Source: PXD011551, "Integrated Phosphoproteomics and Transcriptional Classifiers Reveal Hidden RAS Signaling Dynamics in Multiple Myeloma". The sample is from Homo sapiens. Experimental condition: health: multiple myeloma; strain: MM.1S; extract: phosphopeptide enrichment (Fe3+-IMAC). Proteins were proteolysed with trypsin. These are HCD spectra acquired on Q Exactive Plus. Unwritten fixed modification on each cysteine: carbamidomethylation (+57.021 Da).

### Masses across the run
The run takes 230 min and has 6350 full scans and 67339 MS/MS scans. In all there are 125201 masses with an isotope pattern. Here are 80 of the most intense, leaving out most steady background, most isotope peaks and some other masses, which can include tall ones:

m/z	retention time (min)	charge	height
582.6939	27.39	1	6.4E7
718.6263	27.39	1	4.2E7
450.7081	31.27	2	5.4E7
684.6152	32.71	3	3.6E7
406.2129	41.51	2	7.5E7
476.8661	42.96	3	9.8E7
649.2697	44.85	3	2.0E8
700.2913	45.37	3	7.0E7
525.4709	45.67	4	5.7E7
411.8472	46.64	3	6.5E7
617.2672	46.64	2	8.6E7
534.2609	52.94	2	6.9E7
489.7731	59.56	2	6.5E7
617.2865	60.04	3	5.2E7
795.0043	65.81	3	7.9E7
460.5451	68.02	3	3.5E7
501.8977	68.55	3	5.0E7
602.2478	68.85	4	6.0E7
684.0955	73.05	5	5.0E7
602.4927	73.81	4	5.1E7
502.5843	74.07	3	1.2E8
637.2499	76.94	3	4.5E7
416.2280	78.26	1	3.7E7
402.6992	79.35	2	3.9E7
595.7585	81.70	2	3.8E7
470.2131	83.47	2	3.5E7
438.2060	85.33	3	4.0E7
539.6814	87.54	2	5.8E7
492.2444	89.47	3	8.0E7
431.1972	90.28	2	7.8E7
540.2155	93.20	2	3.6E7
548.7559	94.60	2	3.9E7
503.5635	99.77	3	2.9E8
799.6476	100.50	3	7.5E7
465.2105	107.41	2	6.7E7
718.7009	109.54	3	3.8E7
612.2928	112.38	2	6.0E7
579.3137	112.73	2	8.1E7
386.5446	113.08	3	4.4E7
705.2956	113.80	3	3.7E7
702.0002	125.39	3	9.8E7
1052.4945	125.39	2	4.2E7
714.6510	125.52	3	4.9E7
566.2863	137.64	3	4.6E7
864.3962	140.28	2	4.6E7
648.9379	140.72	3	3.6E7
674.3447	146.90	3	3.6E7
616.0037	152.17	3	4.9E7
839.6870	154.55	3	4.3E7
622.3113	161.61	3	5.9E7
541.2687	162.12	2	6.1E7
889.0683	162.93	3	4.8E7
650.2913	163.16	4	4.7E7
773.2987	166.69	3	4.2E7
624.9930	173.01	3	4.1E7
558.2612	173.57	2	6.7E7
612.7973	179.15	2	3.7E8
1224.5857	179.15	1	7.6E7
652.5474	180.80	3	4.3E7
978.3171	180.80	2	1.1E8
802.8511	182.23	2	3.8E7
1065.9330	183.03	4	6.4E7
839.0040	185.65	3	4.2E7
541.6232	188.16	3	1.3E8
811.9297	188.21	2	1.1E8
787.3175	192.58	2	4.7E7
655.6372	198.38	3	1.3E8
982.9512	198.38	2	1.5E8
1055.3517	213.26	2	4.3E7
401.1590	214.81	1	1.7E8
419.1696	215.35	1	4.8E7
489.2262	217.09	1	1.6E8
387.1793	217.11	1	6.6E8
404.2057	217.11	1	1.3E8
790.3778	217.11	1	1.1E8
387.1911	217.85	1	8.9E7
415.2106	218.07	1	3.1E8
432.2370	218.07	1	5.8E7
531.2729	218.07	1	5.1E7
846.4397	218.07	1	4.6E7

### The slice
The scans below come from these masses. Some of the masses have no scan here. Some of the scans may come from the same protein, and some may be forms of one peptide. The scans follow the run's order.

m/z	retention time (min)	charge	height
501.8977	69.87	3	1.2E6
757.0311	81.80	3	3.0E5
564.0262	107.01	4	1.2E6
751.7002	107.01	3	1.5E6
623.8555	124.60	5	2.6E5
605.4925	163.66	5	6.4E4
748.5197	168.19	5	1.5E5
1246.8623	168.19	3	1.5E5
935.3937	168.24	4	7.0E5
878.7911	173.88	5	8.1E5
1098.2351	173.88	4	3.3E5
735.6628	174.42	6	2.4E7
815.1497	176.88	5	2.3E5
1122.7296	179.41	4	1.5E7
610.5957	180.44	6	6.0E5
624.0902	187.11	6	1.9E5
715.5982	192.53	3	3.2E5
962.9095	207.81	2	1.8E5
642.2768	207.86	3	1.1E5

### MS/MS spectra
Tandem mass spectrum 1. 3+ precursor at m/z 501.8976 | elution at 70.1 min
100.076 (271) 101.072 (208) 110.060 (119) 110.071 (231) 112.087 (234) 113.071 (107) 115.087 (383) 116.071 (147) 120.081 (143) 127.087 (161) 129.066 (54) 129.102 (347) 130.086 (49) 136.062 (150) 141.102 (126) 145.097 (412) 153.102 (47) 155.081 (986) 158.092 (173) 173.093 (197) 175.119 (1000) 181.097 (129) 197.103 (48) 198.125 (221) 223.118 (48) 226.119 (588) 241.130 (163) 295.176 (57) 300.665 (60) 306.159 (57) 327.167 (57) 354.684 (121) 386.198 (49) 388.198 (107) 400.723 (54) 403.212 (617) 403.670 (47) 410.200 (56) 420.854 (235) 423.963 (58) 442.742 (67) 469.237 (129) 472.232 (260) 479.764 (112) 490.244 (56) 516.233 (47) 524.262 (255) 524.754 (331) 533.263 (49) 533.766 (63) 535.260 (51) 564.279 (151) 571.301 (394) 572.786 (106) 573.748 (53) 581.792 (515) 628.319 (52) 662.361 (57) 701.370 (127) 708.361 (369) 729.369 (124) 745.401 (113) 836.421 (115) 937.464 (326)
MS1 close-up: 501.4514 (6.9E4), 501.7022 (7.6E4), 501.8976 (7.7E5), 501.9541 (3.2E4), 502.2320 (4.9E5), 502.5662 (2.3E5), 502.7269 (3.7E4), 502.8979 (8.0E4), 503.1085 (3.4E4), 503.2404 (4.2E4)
Putative peptide: ATAPQTQHVS[+79.9663]PMR
Confidence: confident
Not ruled out: none close
From: Elongation factor 1-delta (EEF1D, P29692)
Peak identities:
y1: 175.119
b2-18: 155.081
y3: 403.212
b3-18: 226.119
y10-98^2: 581.792
a2: 145.097
y5-98: 571.301
y6-98: 708.361
y8-98: 937.464
y4-98: 472.232
y10^3: 420.854
Imm-R-17: 112.087
Imm-H: 110.071
Imm-Q: 101.072
b2: 173.093
y1-17: 158.092
b5: 469.237
y6-98^2: 354.684
y7-98: 836.421
y9-98^2 isotope: 533.766
y2: 306.159
internal-PQT: 327.167
y9-17^2: 573.748
y9-98^2: 533.263
y6^2: 403.670

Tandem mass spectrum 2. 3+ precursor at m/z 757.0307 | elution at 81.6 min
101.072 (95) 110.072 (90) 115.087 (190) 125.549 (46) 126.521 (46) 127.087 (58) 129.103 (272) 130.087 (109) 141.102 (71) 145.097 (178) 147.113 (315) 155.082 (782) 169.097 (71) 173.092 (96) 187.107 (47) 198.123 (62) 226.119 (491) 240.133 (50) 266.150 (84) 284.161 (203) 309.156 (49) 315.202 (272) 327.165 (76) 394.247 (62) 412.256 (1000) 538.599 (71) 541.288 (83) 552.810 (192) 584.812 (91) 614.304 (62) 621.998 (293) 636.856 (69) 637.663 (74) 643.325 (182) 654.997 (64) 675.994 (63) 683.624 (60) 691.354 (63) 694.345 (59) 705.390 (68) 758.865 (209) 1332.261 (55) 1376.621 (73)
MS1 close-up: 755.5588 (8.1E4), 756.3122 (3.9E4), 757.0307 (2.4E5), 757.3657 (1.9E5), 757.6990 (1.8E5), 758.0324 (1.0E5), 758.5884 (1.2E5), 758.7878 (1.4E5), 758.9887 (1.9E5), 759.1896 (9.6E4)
Putative peptide: ATAPQTQHVS[+79.9663]PM[+15.9949]RQVEPPAK
Confidence: likely
Not ruled out: ATAPQT[+79.9663]QHVSPM[+15.9949]RQVEPPAK [unlikely]
Same sequence; the site is what is uncertain.
From: Elongation factor 1-delta (EEF1D, P29692)
Peak identities (top candidate):
y4: 412.256
b2-18: 155.082
b3-18: 226.119
y1: 147.113
y3: 315.202
y1-18: 129.103
y10-64^2: 552.810
a2: 145.097
y1-17: 130.087
b2: 173.092
Imm-Q: 101.072
y10^2: 584.812
Imm-H: 110.072
internal-PPA: 266.150
internal-PQT: 327.165
internal-AP: 169.097
internal-AP-28: 141.102
internal-PQTQHV: 691.354
y17^3: 675.994
y4-18: 394.247
internal-PQT-18: 309.156

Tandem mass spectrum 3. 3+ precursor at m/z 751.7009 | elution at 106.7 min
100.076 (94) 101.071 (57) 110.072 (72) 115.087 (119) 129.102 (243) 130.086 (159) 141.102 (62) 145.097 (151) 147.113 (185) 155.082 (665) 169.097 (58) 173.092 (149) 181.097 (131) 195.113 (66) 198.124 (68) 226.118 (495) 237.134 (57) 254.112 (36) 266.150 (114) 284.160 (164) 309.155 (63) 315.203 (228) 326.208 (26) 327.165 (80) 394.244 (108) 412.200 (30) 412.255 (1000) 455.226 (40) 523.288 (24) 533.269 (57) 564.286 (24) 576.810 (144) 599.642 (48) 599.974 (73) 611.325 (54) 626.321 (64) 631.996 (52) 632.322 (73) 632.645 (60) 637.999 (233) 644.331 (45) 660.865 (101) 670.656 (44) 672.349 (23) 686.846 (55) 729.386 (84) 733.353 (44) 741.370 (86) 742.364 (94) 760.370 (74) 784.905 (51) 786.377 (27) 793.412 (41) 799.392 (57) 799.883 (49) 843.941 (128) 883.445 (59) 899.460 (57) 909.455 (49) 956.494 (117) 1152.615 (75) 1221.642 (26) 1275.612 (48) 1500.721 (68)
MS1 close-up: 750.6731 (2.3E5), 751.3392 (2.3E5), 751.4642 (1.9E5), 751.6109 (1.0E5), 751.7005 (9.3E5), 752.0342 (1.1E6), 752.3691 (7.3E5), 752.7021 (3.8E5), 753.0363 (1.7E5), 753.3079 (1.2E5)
Relative to scan 1, the neutral mass is about 749.41 Da heavier. Shared peaks include that scan's b2. Moved by the same mass, divided by the ion's charge: scan 1's y3 to 1152.615 (y10 here), y10^3 to 670.656 (y17^3 here).
Putative peptide: ATAPQTQHVS[+79.9663]PMRQVEPPAK
Confidence: confident
Not ruled out: none close
From: Elongation factor 1-delta (EEF1D, P29692)
Peak identities:
y4: 412.255
b2-18: 155.082
b3-18: 226.118
y1-18: 129.102
y3: 315.203
y1: 147.113
y1-17: 130.086
a2: 145.097
b2: 173.092
y10^2: 576.810
y15-98^2: 843.941
y17-98^2: 956.494
internal-PPA: 266.150
y4-18: 394.244
y12-98^2: 660.865
internal-PMRQVE: 741.370
y13-98^2: 729.386
internal-PQT: 327.165
y10: 1152.615
Imm-H: 110.072
internal-PP: 195.113
internal-PQT-18: 309.155
internal-AP-28: 141.102
internal-AP: 169.097
Imm-Q: 101.071
internal-HV: 237.134
y11-98^2: 611.325
y17^3: 670.656
y14-98^2: 793.412
internal-PQTQ: 455.226
y11-98: 1221.642
y5-18: 523.288

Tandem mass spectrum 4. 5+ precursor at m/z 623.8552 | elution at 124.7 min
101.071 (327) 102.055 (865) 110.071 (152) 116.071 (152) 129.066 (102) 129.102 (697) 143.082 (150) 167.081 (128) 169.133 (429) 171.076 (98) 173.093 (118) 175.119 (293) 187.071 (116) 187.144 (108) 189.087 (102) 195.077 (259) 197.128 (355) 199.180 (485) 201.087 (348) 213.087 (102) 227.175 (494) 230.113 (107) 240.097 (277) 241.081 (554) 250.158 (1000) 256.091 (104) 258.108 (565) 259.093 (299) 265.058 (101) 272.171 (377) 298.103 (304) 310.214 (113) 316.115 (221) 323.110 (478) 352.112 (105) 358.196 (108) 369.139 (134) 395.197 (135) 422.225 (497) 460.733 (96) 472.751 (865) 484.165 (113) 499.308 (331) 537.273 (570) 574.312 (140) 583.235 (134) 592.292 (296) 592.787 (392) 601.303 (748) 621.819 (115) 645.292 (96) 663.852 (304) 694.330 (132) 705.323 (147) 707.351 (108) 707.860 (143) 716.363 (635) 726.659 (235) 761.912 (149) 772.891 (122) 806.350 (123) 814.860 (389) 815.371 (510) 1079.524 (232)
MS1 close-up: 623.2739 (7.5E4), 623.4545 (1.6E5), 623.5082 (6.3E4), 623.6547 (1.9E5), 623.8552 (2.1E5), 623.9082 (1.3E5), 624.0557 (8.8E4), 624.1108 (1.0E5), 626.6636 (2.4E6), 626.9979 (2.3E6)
Putative peptide: EDAEGVAAEEEQEGDS[+79.9663]GEQETGATDARPR selected as M+2
Confidence: probable
Not ruled out: none close
From: DnaJ homolog subfamily C member 1 (DNAJC1, Q96KC8)
Peak identities:
y4^2: 250.158
y9^2: 472.751
a1: 102.055
y11^2: 601.303
y10^2: 537.273
internal-EQ: 258.108
internal-EE-18: 241.081
y8^2: 422.225
y11-17^2: 592.787
y16-98^2: 814.860
y2: 272.171
internal-AE: 201.087
y4: 499.308
Imm-Q: 101.071
b3-18: 298.103
internal-EE: 259.093
y11-18^2: 592.292
y1: 175.119
internal-EQ-18: 240.097
b3: 316.115
internal-AA: 143.082
b6-18: 583.235
y13^2: 694.330
internal-AT: 173.093
internal-DA: 187.071
b5-18: 484.165
y6^2: 358.196
internal-TGA: 230.113
internal-GA: 129.066

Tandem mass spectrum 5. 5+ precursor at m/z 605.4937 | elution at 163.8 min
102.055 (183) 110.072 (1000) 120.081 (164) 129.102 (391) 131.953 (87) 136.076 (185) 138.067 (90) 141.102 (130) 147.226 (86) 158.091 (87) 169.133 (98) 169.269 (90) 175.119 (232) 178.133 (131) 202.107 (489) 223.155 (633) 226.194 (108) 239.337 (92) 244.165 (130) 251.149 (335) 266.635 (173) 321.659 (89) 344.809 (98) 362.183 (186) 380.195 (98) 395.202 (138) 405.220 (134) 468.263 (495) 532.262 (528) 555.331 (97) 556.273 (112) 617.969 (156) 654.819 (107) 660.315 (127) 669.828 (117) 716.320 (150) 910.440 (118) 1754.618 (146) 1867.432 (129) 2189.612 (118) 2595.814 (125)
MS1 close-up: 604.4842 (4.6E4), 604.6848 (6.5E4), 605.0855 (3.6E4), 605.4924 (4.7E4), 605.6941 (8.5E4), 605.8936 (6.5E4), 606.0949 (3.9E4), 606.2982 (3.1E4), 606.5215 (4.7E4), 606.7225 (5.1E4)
Putative peptide: HIEPELAGRDS[+79.9663]PIRAEMPGNLQHYGR
Confidence: probable
Not ruled out: none close
From: Vacuolar fusion protein CCZ1 homolog (CCZ1, P86791)
Peak identities:
Imm-H: 110.072
a2: 223.155
y4: 532.262
b2: 251.149
y1: 175.119
b3-18: 362.183
Imm-Y: 136.076
Imm-E: 102.055
y4^2: 266.635
b16^3: 617.969
y3: 395.202
y5: 660.315
b3: 380.195
y1-17: 158.091

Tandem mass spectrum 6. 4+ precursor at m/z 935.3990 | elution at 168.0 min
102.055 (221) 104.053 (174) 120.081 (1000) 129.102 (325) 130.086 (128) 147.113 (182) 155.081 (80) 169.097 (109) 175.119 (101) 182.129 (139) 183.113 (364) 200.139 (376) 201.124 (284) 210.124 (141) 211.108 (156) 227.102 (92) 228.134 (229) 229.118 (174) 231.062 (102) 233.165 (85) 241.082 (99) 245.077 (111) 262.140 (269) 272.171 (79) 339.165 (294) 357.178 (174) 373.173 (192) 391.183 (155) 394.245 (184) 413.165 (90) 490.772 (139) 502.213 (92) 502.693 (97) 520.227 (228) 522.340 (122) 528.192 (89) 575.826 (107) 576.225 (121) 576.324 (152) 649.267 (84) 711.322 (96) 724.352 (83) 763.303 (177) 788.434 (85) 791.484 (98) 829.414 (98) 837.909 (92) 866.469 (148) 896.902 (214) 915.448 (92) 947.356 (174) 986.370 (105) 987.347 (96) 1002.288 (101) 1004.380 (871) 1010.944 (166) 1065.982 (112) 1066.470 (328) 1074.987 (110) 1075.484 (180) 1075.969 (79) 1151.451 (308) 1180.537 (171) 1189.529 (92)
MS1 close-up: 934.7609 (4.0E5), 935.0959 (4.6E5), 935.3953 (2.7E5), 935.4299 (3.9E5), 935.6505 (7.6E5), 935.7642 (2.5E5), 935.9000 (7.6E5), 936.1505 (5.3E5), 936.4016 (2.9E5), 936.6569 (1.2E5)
Putative peptide: QVEPPAKKPATPAEDDEDDDIDLFGS[+79.9663]DNEEEDK
Confidence: probable
Not ruled out: none close
From: Elongation factor 1-delta (EEF1D, P29692)
Peak identities:
Imm-F: 120.081
y9-98: 1004.380
a2: 200.139
b20-17^2: 1066.470
y1-18: 129.102
y10-98: 1151.451
b3-18: 339.165
internal-VE-28: 201.124
y2: 262.140
b2: 228.134
y4: 520.227
Imm-E: 102.055
y3-18: 373.173
internal-PPAK: 394.245
y1: 147.113
b20^2 isotope: 1075.484
y6: 763.303
y8-98: 947.356
internal-VE: 229.118
b3: 357.178
b22-17^2: 1180.537
b2-17: 211.108
y3: 391.183
b2-18: 210.124
y1-17: 130.086
internal-PPAKK: 522.340
y10-98^2: 576.225
b20-18^2: 1065.982
internal-ED: 245.077
b20^2: 1074.987
internal-PA: 169.097
internal-DD: 231.062
b16-17^2: 829.414
y9-98^2: 502.693
internal-EP: 227.102
b16^2: 837.909
y4-18: 502.213
internal-PAED: 413.165
internal-PAEDD: 528.192
y5: 649.267

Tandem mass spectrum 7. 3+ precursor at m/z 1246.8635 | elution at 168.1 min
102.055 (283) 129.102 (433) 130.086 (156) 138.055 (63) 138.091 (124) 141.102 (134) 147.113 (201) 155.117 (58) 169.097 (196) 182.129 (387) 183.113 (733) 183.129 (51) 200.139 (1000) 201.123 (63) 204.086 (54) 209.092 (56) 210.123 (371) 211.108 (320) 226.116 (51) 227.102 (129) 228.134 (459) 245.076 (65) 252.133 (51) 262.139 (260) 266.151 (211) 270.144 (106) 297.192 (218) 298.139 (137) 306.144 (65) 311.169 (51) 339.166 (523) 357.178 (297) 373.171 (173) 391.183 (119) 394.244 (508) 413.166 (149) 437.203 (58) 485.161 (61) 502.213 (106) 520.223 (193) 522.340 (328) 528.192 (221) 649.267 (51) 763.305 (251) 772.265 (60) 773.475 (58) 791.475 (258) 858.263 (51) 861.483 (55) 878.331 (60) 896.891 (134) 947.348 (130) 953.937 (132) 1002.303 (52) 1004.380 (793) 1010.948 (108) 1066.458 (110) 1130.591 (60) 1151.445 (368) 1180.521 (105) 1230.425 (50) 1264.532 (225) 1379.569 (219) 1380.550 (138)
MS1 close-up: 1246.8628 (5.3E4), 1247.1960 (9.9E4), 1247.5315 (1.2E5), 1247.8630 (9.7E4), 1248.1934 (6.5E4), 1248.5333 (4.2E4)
Same neutral mass as scan 6, at another charge and at about the same time. Shared peaks include scan 6's b2, b3, y1, y2, y3, y4, y5 and y6.
Putative peptide: QVEPPAKKPATPAEDDEDDDIDLFGS[+79.9663]DNEEEDK
Confidence: probable
Not ruled out: none close
From: Elongation factor 1-delta (EEF1D, P29692)
Peak identities:
a2: 200.139
y9-98: 1004.380
b3-18: 339.166
internal-PPAK: 394.244
b2: 228.134
y1-18: 129.102
b2-18: 210.123
y10-98: 1151.445
internal-PPAKK: 522.340
b2-17: 211.108
b3: 357.178
Imm-E: 102.055
y2: 262.139
y6: 763.305
y11-98: 1264.532
internal-PAEDD: 528.192
y12-98: 1379.569
internal-PAK: 297.192
internal-PPA: 266.151
y1: 147.113
internal-PA: 169.097
y4: 520.223
y3-18: 373.171
y1-17: 130.086
internal-PAED: 413.166
internal-PAE: 298.139
internal-PA-28: 141.102
y8-98: 947.348
internal-EP: 227.102
y3: 391.183
b20-17^2: 1066.458
y4-18: 502.213
internal-PAT: 270.144
b22-17^2: 1180.521
internal-ED: 245.076
y7: 878.331
b4-17: 437.203
internal-EP-18: 209.092
b8-17: 861.483
y5: 649.267
internal-PAT-18: 252.133

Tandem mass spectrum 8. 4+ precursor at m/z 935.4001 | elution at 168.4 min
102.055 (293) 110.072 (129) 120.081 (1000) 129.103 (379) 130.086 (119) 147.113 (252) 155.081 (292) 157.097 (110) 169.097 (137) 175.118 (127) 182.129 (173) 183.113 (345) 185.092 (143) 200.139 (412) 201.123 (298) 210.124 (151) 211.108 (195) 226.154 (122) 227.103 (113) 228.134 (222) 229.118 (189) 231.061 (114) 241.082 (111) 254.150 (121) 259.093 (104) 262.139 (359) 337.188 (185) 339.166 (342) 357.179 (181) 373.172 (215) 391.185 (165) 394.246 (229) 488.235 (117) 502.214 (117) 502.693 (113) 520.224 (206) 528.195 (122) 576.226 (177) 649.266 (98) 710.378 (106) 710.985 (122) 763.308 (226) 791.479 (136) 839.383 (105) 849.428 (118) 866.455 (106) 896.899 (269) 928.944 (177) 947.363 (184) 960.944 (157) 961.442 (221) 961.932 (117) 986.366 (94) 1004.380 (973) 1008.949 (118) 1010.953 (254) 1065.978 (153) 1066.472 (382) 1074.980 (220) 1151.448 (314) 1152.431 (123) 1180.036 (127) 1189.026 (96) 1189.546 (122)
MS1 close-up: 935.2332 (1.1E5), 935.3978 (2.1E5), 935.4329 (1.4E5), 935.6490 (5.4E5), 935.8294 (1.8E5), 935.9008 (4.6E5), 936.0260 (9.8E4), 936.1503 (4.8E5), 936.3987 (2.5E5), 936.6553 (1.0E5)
The same neutral mass as scan 7, at another charge and at about the same time. The peaks in common include that scan's b2, b3, y1, y2, y3, y4, y5 and y6.
Putative peptide: QVEPPAKKPATPAEDDEDDDIDLFGS[+79.9663]DNEEEDK
Confidence: probable
Not ruled out: none close
From: Elongation factor 1-delta (EEF1D, P29692)
Peak identities:
Imm-F: 120.081
y9-98: 1004.380
a2: 200.139
b20-17^2: 1066.472
y1-18: 129.103
y2: 262.139
b3-18: 339.166
y10-98: 1151.448
internal-VE-28: 201.123
Imm-E: 102.055
y1: 147.113
internal-PPAK: 394.246
y6: 763.308
b2: 228.134
b20^2: 1074.980
y3-18: 373.172
y4: 520.224
b2-17: 211.108
internal-VE: 229.118
y8-98: 947.363
b3: 357.179
y10-98^2: 576.226
y3: 391.185
b20-18^2: 1065.978
b2-18: 210.124
internal-PA: 169.097
b22-18^2: 1180.036
internal-PAEDD: 528.195
internal-KP: 226.154
y1-17: 130.086
b19-17^2: 1008.949
y4-18: 502.214
internal-DD: 231.061
internal-EP: 227.103
y9-98^2: 502.693
internal-EE-18: 241.082
internal-EE: 259.093
y5: 649.266
b22^2: 1189.026

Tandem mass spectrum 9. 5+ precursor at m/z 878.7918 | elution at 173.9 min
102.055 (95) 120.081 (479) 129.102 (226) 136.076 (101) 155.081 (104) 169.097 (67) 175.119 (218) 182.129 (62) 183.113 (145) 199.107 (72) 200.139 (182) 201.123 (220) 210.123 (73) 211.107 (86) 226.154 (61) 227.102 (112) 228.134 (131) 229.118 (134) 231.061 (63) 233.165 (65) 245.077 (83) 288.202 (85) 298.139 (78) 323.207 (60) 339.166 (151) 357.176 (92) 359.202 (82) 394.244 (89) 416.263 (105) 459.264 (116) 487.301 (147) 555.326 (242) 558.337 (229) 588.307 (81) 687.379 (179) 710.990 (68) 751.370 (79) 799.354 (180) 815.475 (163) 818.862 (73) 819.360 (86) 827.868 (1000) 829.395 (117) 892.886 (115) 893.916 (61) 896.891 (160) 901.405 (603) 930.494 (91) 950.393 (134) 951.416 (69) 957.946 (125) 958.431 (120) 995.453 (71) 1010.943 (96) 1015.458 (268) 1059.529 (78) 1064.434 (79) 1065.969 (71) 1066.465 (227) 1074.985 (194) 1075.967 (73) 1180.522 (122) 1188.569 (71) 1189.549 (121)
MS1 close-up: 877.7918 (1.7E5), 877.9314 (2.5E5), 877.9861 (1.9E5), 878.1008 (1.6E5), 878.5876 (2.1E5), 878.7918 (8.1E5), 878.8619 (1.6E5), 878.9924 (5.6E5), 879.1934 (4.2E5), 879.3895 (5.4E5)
Putative peptide: [-17.0265]-QVEPPAKKPATPAEDDEDDDIDLFGS[+79.9663]DNEEEDKEAAQLR
Confidence: probable
Not ruled out: none close
From: Elongation factor 1-delta (EEF1D, P29692)
Peak identities:
Imm-F: 120.081
y5: 558.337
b20^2: 1066.465
y1: 175.119
y6: 687.379
y7: 815.475
y4: 487.301
a2: 183.113
y16-18^2: 950.393
b22^2: 1180.522
b16^2: 829.395
y3: 416.263
Imm-E: 102.055
y8: 930.494
internal-PPAK: 394.244
b2: 211.107
y2: 288.202
y18-18^2: 1064.434
internal-PAE: 298.139
y9: 1059.529
y10: 1188.569
b17^2: 893.916

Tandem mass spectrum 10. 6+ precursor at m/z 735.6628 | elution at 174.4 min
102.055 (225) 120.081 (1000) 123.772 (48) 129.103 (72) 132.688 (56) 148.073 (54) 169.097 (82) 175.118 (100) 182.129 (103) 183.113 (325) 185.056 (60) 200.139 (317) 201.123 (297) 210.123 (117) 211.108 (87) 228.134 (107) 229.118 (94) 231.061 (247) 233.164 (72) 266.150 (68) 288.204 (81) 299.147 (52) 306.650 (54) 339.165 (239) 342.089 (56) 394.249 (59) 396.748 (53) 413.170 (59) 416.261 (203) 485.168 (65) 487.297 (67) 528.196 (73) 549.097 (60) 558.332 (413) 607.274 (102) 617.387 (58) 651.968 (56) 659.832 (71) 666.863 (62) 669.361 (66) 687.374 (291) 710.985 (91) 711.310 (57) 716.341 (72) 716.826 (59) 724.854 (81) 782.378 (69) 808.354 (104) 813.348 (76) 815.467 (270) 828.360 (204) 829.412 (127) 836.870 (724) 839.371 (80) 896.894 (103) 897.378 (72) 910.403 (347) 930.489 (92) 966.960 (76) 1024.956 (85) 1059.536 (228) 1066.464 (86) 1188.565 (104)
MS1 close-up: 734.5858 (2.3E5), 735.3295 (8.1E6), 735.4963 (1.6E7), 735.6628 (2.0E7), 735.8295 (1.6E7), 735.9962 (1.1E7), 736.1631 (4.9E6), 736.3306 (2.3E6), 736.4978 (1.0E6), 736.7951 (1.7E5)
Putative peptide: QVEPPAKKPATPAEDDEDDDIDLFGS[+79.9663]DNEEEDKEAAQLR selected as M+2
Confidence: probable
Not ruled out: none close
From: Elongation factor 1-delta (EEF1D, P29692)
Peak identities:
Imm-F: 120.081
y15-98^2: 836.870
y5: 558.332
y16-98^2: 910.403
a2: 200.139
internal-VE-28: 201.123
y6: 687.374
y7: 815.467
internal-DD: 231.061
b3-18: 339.165
y9: 1059.536
Imm-E: 102.055
y3: 416.261
b16-17^2: 829.412
b2-18: 210.123
b2: 228.134
y14-98^2: 808.354
y10: 1188.565
y1: 175.118
internal-VE: 229.118
y8: 930.489
b2-17: 211.108
b20-17^2: 1066.464
internal-PA: 169.097
y2: 288.204
y17-98^2: 966.960
y12^2: 716.341
internal-PPA: 266.150
y4: 487.297
y6-18: 669.361

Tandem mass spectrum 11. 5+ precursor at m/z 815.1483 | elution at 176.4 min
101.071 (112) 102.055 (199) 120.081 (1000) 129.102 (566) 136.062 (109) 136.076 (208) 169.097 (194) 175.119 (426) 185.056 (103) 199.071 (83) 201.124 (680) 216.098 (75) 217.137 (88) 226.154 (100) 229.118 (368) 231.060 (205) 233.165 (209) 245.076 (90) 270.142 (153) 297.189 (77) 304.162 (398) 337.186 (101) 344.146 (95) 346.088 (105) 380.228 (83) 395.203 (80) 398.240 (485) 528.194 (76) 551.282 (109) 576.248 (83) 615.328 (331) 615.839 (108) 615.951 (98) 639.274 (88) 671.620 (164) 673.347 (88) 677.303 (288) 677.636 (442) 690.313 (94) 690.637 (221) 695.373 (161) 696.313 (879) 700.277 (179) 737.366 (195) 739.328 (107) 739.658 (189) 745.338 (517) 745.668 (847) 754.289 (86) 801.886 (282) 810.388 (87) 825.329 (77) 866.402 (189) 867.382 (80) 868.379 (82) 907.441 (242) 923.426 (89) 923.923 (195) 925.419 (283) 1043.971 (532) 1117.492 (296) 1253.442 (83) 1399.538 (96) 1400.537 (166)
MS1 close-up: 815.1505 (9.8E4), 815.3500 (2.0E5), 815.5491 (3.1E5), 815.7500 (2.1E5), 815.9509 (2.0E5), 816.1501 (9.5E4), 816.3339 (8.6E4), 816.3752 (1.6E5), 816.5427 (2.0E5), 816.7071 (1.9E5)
Putative peptide: KPATPAEDDEDDDIDLFGS[+79.9663]DNEEEDKEAAQLREER
Confidence: confident
Not ruled out: none close
From: Elongation factor 1-delta (EEF1D, P29692)
Peak identities:
Imm-F: 120.081
y18-98^2: 1043.971
b4: 398.240
y1: 175.119
y2: 304.162
y10^2: 615.328
y19-98^2: 1117.492
b9: 925.419
y13^2: 801.886
Imm-E: 102.055
y15^2 isotope: 923.923
y12^2: 737.366
y14^2: 866.402
b13^2: 700.277
b7: 695.373
internal-PAT: 270.142
Imm-Q: 101.071
y9^2: 551.282
internal-DDD: 346.088
b2: 226.154
y15^3: 615.951
b13: 1399.538
internal-DDI: 344.146
y15^2: 923.426
b8: 810.388
b4-18: 380.228
b11-18^2: 576.248
b3: 297.189

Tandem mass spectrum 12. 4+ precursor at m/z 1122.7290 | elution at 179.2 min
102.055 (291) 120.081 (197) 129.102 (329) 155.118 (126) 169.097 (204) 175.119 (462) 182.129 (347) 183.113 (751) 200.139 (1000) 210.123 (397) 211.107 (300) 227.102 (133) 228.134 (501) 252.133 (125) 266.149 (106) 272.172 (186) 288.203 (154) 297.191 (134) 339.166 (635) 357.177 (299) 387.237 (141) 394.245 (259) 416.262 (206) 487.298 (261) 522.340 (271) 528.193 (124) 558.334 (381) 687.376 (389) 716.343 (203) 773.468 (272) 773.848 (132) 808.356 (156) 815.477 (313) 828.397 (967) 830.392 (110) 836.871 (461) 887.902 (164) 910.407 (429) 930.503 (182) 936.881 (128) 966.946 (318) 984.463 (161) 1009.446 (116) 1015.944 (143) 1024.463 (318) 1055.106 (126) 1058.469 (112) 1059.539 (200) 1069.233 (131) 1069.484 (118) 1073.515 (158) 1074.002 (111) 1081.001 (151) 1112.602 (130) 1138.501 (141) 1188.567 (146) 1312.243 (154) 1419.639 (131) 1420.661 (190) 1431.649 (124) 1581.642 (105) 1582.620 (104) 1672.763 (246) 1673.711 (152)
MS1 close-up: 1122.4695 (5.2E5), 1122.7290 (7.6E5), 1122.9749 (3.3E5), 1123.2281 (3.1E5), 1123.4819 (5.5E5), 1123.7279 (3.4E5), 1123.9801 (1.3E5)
Putative peptide: QVEPPAKKPAT[+79.9663]PAEDDEDDDIDLFGS[+79.9663]DNEEEDKEAAQLR selected as M+1
Confidence: confident
Not ruled out: none close
From: Elongation factor 1-delta (EEF1D, P29692)
Peak identities:
a2: 200.139
b3-18: 339.166
b2: 228.134
y1: 175.119
y15-98^2: 836.871
y16-98^2: 910.407
b2-18: 210.123
y6: 687.376
y5: 558.334
y18-98^2: 1024.463
y17-98^2: 966.946
y7: 815.477
b2-17: 211.107
b3: 357.177
Imm-E: 102.055
internal-PPAKK: 522.340
y4: 487.298
internal-PPAK: 394.245
y3: 416.262
internal-PA: 169.097
y12^2: 716.343
y9: 1059.539
Imm-F: 120.081
y8: 930.503
y14-98^2: 808.356
y2: 288.203
y19-98^2: 1081.001
y17^2: 1015.944
internal-PAK: 297.191
internal-EP: 227.102
y13^2: 773.848
internal-PAEDD: 528.193
internal-PPA: 266.149
y28-98^2: 1581.642

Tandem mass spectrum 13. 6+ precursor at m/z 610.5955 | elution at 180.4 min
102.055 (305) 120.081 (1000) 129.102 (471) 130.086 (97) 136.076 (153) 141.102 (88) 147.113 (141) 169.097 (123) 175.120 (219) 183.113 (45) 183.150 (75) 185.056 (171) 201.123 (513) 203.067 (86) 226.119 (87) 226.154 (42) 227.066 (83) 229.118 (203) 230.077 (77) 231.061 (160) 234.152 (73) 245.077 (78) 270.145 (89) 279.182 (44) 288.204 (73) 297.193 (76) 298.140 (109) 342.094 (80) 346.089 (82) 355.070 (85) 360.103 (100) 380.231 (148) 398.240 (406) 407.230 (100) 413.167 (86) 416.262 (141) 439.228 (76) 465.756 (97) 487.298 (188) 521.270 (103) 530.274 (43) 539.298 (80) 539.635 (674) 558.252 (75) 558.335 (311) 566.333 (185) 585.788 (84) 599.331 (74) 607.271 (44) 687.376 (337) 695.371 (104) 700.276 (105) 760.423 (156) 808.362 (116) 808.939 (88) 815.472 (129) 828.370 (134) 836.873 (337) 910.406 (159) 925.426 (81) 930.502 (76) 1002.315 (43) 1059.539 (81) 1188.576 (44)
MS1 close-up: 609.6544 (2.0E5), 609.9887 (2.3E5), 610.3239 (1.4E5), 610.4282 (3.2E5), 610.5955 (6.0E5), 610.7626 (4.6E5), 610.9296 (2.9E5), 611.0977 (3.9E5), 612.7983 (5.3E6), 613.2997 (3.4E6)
Putative peptide: KPATPAEDDEDDDIDLFGS[+79.9663]DNEEEDKEAAQLR selected as M+1
Confidence: confident
Not ruled out: none close
From: Elongation factor 1-delta (EEF1D, P29692)
Peak identities:
Imm-F: 120.081
internal-DI-28: 201.123
b4: 398.240
y6: 687.376
y15-98^2: 836.873
y5: 558.335
Imm-E: 102.055
y1: 175.120
internal-DI: 229.118
y4: 487.298
b6: 566.333
internal-DD: 231.061
y16-98^2: 910.406
b4-18: 380.231
y3: 416.262
y7: 815.472
internal-PA: 169.097
y14-98^2: 808.362
internal-PAE: 298.140
b13^2: 700.276
b7: 695.371
y9-18^2: 521.270
internal-EDD: 360.103
y8^2: 465.756
internal-PAT: 270.145
internal-PA-28: 141.102
internal-DD-28: 203.067
internal-PAED: 413.167
y10-18^2: 585.788
internal-ED-18: 227.066
internal-DDD: 346.089
y9: 1059.539
b9: 925.426
internal-EDD-18: 342.094
internal-ED: 245.077
internal-DN: 230.077
y8: 930.502
b3: 297.193
y2: 288.204
b3-18: 279.182
y10: 1188.576
y9^2: 530.274
b2: 226.154

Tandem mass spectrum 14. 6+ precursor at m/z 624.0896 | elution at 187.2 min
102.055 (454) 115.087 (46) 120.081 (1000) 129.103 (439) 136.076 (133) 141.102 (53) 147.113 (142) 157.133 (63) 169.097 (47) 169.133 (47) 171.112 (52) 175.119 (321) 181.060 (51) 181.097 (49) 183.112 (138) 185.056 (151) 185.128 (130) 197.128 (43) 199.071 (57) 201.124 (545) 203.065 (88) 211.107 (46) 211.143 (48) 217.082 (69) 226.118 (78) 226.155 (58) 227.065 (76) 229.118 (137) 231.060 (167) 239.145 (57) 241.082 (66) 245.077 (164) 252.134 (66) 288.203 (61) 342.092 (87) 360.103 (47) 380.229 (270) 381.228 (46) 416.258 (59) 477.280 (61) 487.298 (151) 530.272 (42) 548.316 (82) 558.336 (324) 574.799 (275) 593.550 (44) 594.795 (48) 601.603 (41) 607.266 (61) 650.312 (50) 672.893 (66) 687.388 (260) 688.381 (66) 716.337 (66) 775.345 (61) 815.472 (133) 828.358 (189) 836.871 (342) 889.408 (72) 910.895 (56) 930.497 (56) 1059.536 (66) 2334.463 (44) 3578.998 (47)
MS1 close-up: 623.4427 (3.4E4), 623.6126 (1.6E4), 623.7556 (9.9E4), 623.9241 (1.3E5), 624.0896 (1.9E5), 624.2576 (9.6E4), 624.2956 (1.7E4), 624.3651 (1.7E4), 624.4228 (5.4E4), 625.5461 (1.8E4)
Putative peptide: KPAT[+79.9663]PAEDDEDDDIDLFGS[+79.9663]DNEEEDKEAAQLR selected as M+2
Confidence: confident
Not ruled out: none close
From: Elongation factor 1-delta (EEF1D, P29692)
Peak identities:
Imm-F: 120.081
internal-DI-28: 201.124
Imm-E: 102.055
y15-98^2: 836.871
y5: 558.336
y1: 175.119
b4-98: 380.229
y6: 687.388
internal-DD: 231.060
internal-ED: 245.077
y4: 487.298
internal-DI: 229.118
y7: 815.472
internal-DD-28: 203.065
internal-EDD-18: 342.092
b6-98: 548.316
internal-ED-18: 227.065
internal-ED-28: 217.082
y9: 1059.536
y12^2: 716.337
b7: 775.345
b5-98: 477.280
y2: 288.203
y3: 416.258
b2: 226.155
b5-98^2: 239.145
y8: 930.497
internal-PA-28: 141.102
y11-18^2: 650.312
y10^2: 594.795
internal-EDD: 360.103
internal-PA: 169.097
y9^2: 530.272

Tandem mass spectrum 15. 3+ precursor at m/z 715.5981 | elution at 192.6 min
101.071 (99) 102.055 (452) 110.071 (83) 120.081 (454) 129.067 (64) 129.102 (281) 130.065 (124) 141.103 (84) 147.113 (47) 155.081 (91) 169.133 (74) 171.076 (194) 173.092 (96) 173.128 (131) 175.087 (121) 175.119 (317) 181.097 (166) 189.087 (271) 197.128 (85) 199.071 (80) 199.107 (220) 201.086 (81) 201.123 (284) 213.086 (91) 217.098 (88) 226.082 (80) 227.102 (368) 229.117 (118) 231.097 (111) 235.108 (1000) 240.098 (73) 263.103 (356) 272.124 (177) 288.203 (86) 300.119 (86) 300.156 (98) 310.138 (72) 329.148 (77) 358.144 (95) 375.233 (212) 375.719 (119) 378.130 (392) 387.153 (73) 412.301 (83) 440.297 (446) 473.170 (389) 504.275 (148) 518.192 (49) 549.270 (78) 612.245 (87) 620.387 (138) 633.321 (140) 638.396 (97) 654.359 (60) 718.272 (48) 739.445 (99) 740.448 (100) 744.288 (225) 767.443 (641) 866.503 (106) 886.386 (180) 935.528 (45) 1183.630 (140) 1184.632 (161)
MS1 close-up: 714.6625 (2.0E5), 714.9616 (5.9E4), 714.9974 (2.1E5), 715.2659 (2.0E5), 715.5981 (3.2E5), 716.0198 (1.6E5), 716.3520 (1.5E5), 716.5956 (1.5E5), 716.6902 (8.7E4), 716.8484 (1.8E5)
Putative peptide: DFDIAEQNES[+79.9663]S[+79.9663]DEESLR selected as M+1
Confidence: probable
Not ruled out: none close
From: DnaJ homolog subfamily C member 1 (DNAJC1, Q96KC8)
Peak identities:
a2: 235.108
Imm-F: 120.081
Imm-E: 102.055
b3: 378.130
b2: 263.103
y1: 175.119
y3: 375.233
y4: 504.275
y5: 633.321
Imm-Q: 101.071
internal-DIA: 300.156
y2: 288.203
internal-AEQ: 329.148

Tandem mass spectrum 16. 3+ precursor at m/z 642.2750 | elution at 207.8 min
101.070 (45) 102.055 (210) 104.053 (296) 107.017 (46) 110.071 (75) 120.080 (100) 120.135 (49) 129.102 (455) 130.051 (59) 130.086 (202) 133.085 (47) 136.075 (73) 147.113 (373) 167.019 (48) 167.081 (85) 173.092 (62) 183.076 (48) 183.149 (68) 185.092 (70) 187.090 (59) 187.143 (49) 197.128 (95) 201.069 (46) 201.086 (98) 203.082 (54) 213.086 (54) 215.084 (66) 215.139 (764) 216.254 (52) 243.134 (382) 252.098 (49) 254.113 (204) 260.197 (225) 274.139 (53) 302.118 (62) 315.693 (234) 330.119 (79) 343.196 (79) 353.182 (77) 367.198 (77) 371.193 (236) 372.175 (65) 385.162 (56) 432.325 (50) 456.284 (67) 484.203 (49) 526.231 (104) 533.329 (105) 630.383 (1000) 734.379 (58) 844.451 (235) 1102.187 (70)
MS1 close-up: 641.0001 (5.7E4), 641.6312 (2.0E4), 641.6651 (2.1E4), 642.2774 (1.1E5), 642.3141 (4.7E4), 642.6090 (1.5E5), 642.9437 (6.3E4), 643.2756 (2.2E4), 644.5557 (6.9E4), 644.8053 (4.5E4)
Putative peptide: LEEAMS[+79.9663]ELT[+79.9663]MPSSVLK
Confidence: probable
Not ruled out: none close
From: Tetratricopeptide repeat protein 7A (TTC7A, Q9ULT0)
Peak identities:
y6: 630.383
a2: 215.139
y1-18: 129.102
b2: 243.134
y1: 147.113
Imm-M: 104.053
internal-PSSV: 371.193
y8-98: 844.451
y6^2: 315.693
y2: 260.197
Imm-E: 102.055
y1-17: 130.086
y5: 533.329
internal-EA: 201.086
internal-PS-18: 167.081
internal-PS: 185.092
b3: 372.175
internal-EA-28: 173.092
internal-AM: 203.082
internal-SSV: 274.139
internal-EA-18: 183.076

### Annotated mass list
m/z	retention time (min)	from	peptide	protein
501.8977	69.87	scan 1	ATAPQTQHVS[+79.9663]PMR	EEF1D
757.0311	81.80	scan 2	ATAPQTQHVS[+79.9663]PM[+15.9949]RQVEPPAK (site uncertain)	EEF1D
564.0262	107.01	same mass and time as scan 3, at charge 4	ATAPQTQHVS[+79.9663]PMRQVEPPAK	EEF1D
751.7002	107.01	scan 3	ATAPQTQHVS[+79.9663]PMRQVEPPAK	EEF1D
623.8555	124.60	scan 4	EDAEGVAAEEEQEGDS[+79.9663]GEQETGATDARPR selected as M+2	DNAJC1
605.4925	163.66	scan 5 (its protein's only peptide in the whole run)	HIEPELAGRDS[+79.9663]PIRAEMPGNLQHYGR	CCZ1 (rests on one peptide)
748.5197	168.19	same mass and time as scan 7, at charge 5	QVEPPAKKPATPAEDDEDDDIDLFGS[+79.9663]DNEEEDK	EEF1D
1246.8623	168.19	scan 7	QVEPPAKKPATPAEDDEDDDIDLFGS[+79.9663]DNEEEDK	EEF1D
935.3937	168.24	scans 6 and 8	QVEPPAKKPATPAEDDEDDDIDLFGS[+79.9663]DNEEEDK	EEF1D
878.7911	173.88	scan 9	[-17.0265]-QVEPPAKKPATPAEDDEDDDIDLFGS[+79.9663]DNEEEDKEAAQLR	EEF1D
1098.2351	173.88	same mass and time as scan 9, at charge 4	[-17.0265]-QVEPPAKKPATPAEDDEDDDIDLFGS[+79.9663]DNEEEDKEAAQLR	EEF1D
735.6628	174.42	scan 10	QVEPPAKKPATPAEDDEDDDIDLFGS[+79.9663]DNEEEDKEAAQLR selected as M+2	EEF1D
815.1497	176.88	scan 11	KPATPAEDDEDDDIDLFGS[+79.9663]DNEEEDKEAAQLREER	EEF1D
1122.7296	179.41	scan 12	QVEPPAKKPAT[+79.9663]PAEDDEDDDIDLFGS[+79.9663]DNEEEDKEAAQLR selected as M+1	EEF1D
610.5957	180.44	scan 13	KPATPAEDDEDDDIDLFGS[+79.9663]DNEEEDKEAAQLR selected as M+1	EEF1D
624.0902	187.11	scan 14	KPAT[+79.9663]PAEDDEDDDIDLFGS[+79.9663]DNEEEDKEAAQLR selected as M+2	EEF1D
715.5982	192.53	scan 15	DFDIAEQNES[+79.9663]S[+79.9663]DEESLR selected as M+1	DNAJC1
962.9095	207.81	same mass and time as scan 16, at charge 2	LEEAMS[+79.9663]ELT[+79.9663]MPSSVLK	TTC7A
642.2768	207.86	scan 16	LEEAMS[+79.9663]ELT[+79.9663]MPSSVLK	TTC7A

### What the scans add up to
- Scans 1, 2, 3, 6, 7, 8, 9, 10, 11, 12, 13 and 14: 6 peptides of Elongation factor 1-delta (EEF1D, P29692). These scans cover residues 124-178 of its 281 residues.
- Scans 4 and 15: 2 peptides of DnaJ homolog subfamily C member 1 (DNAJC1, Q96KC8). These scans cover residues 415-443 and 470-486 of its 554 residues.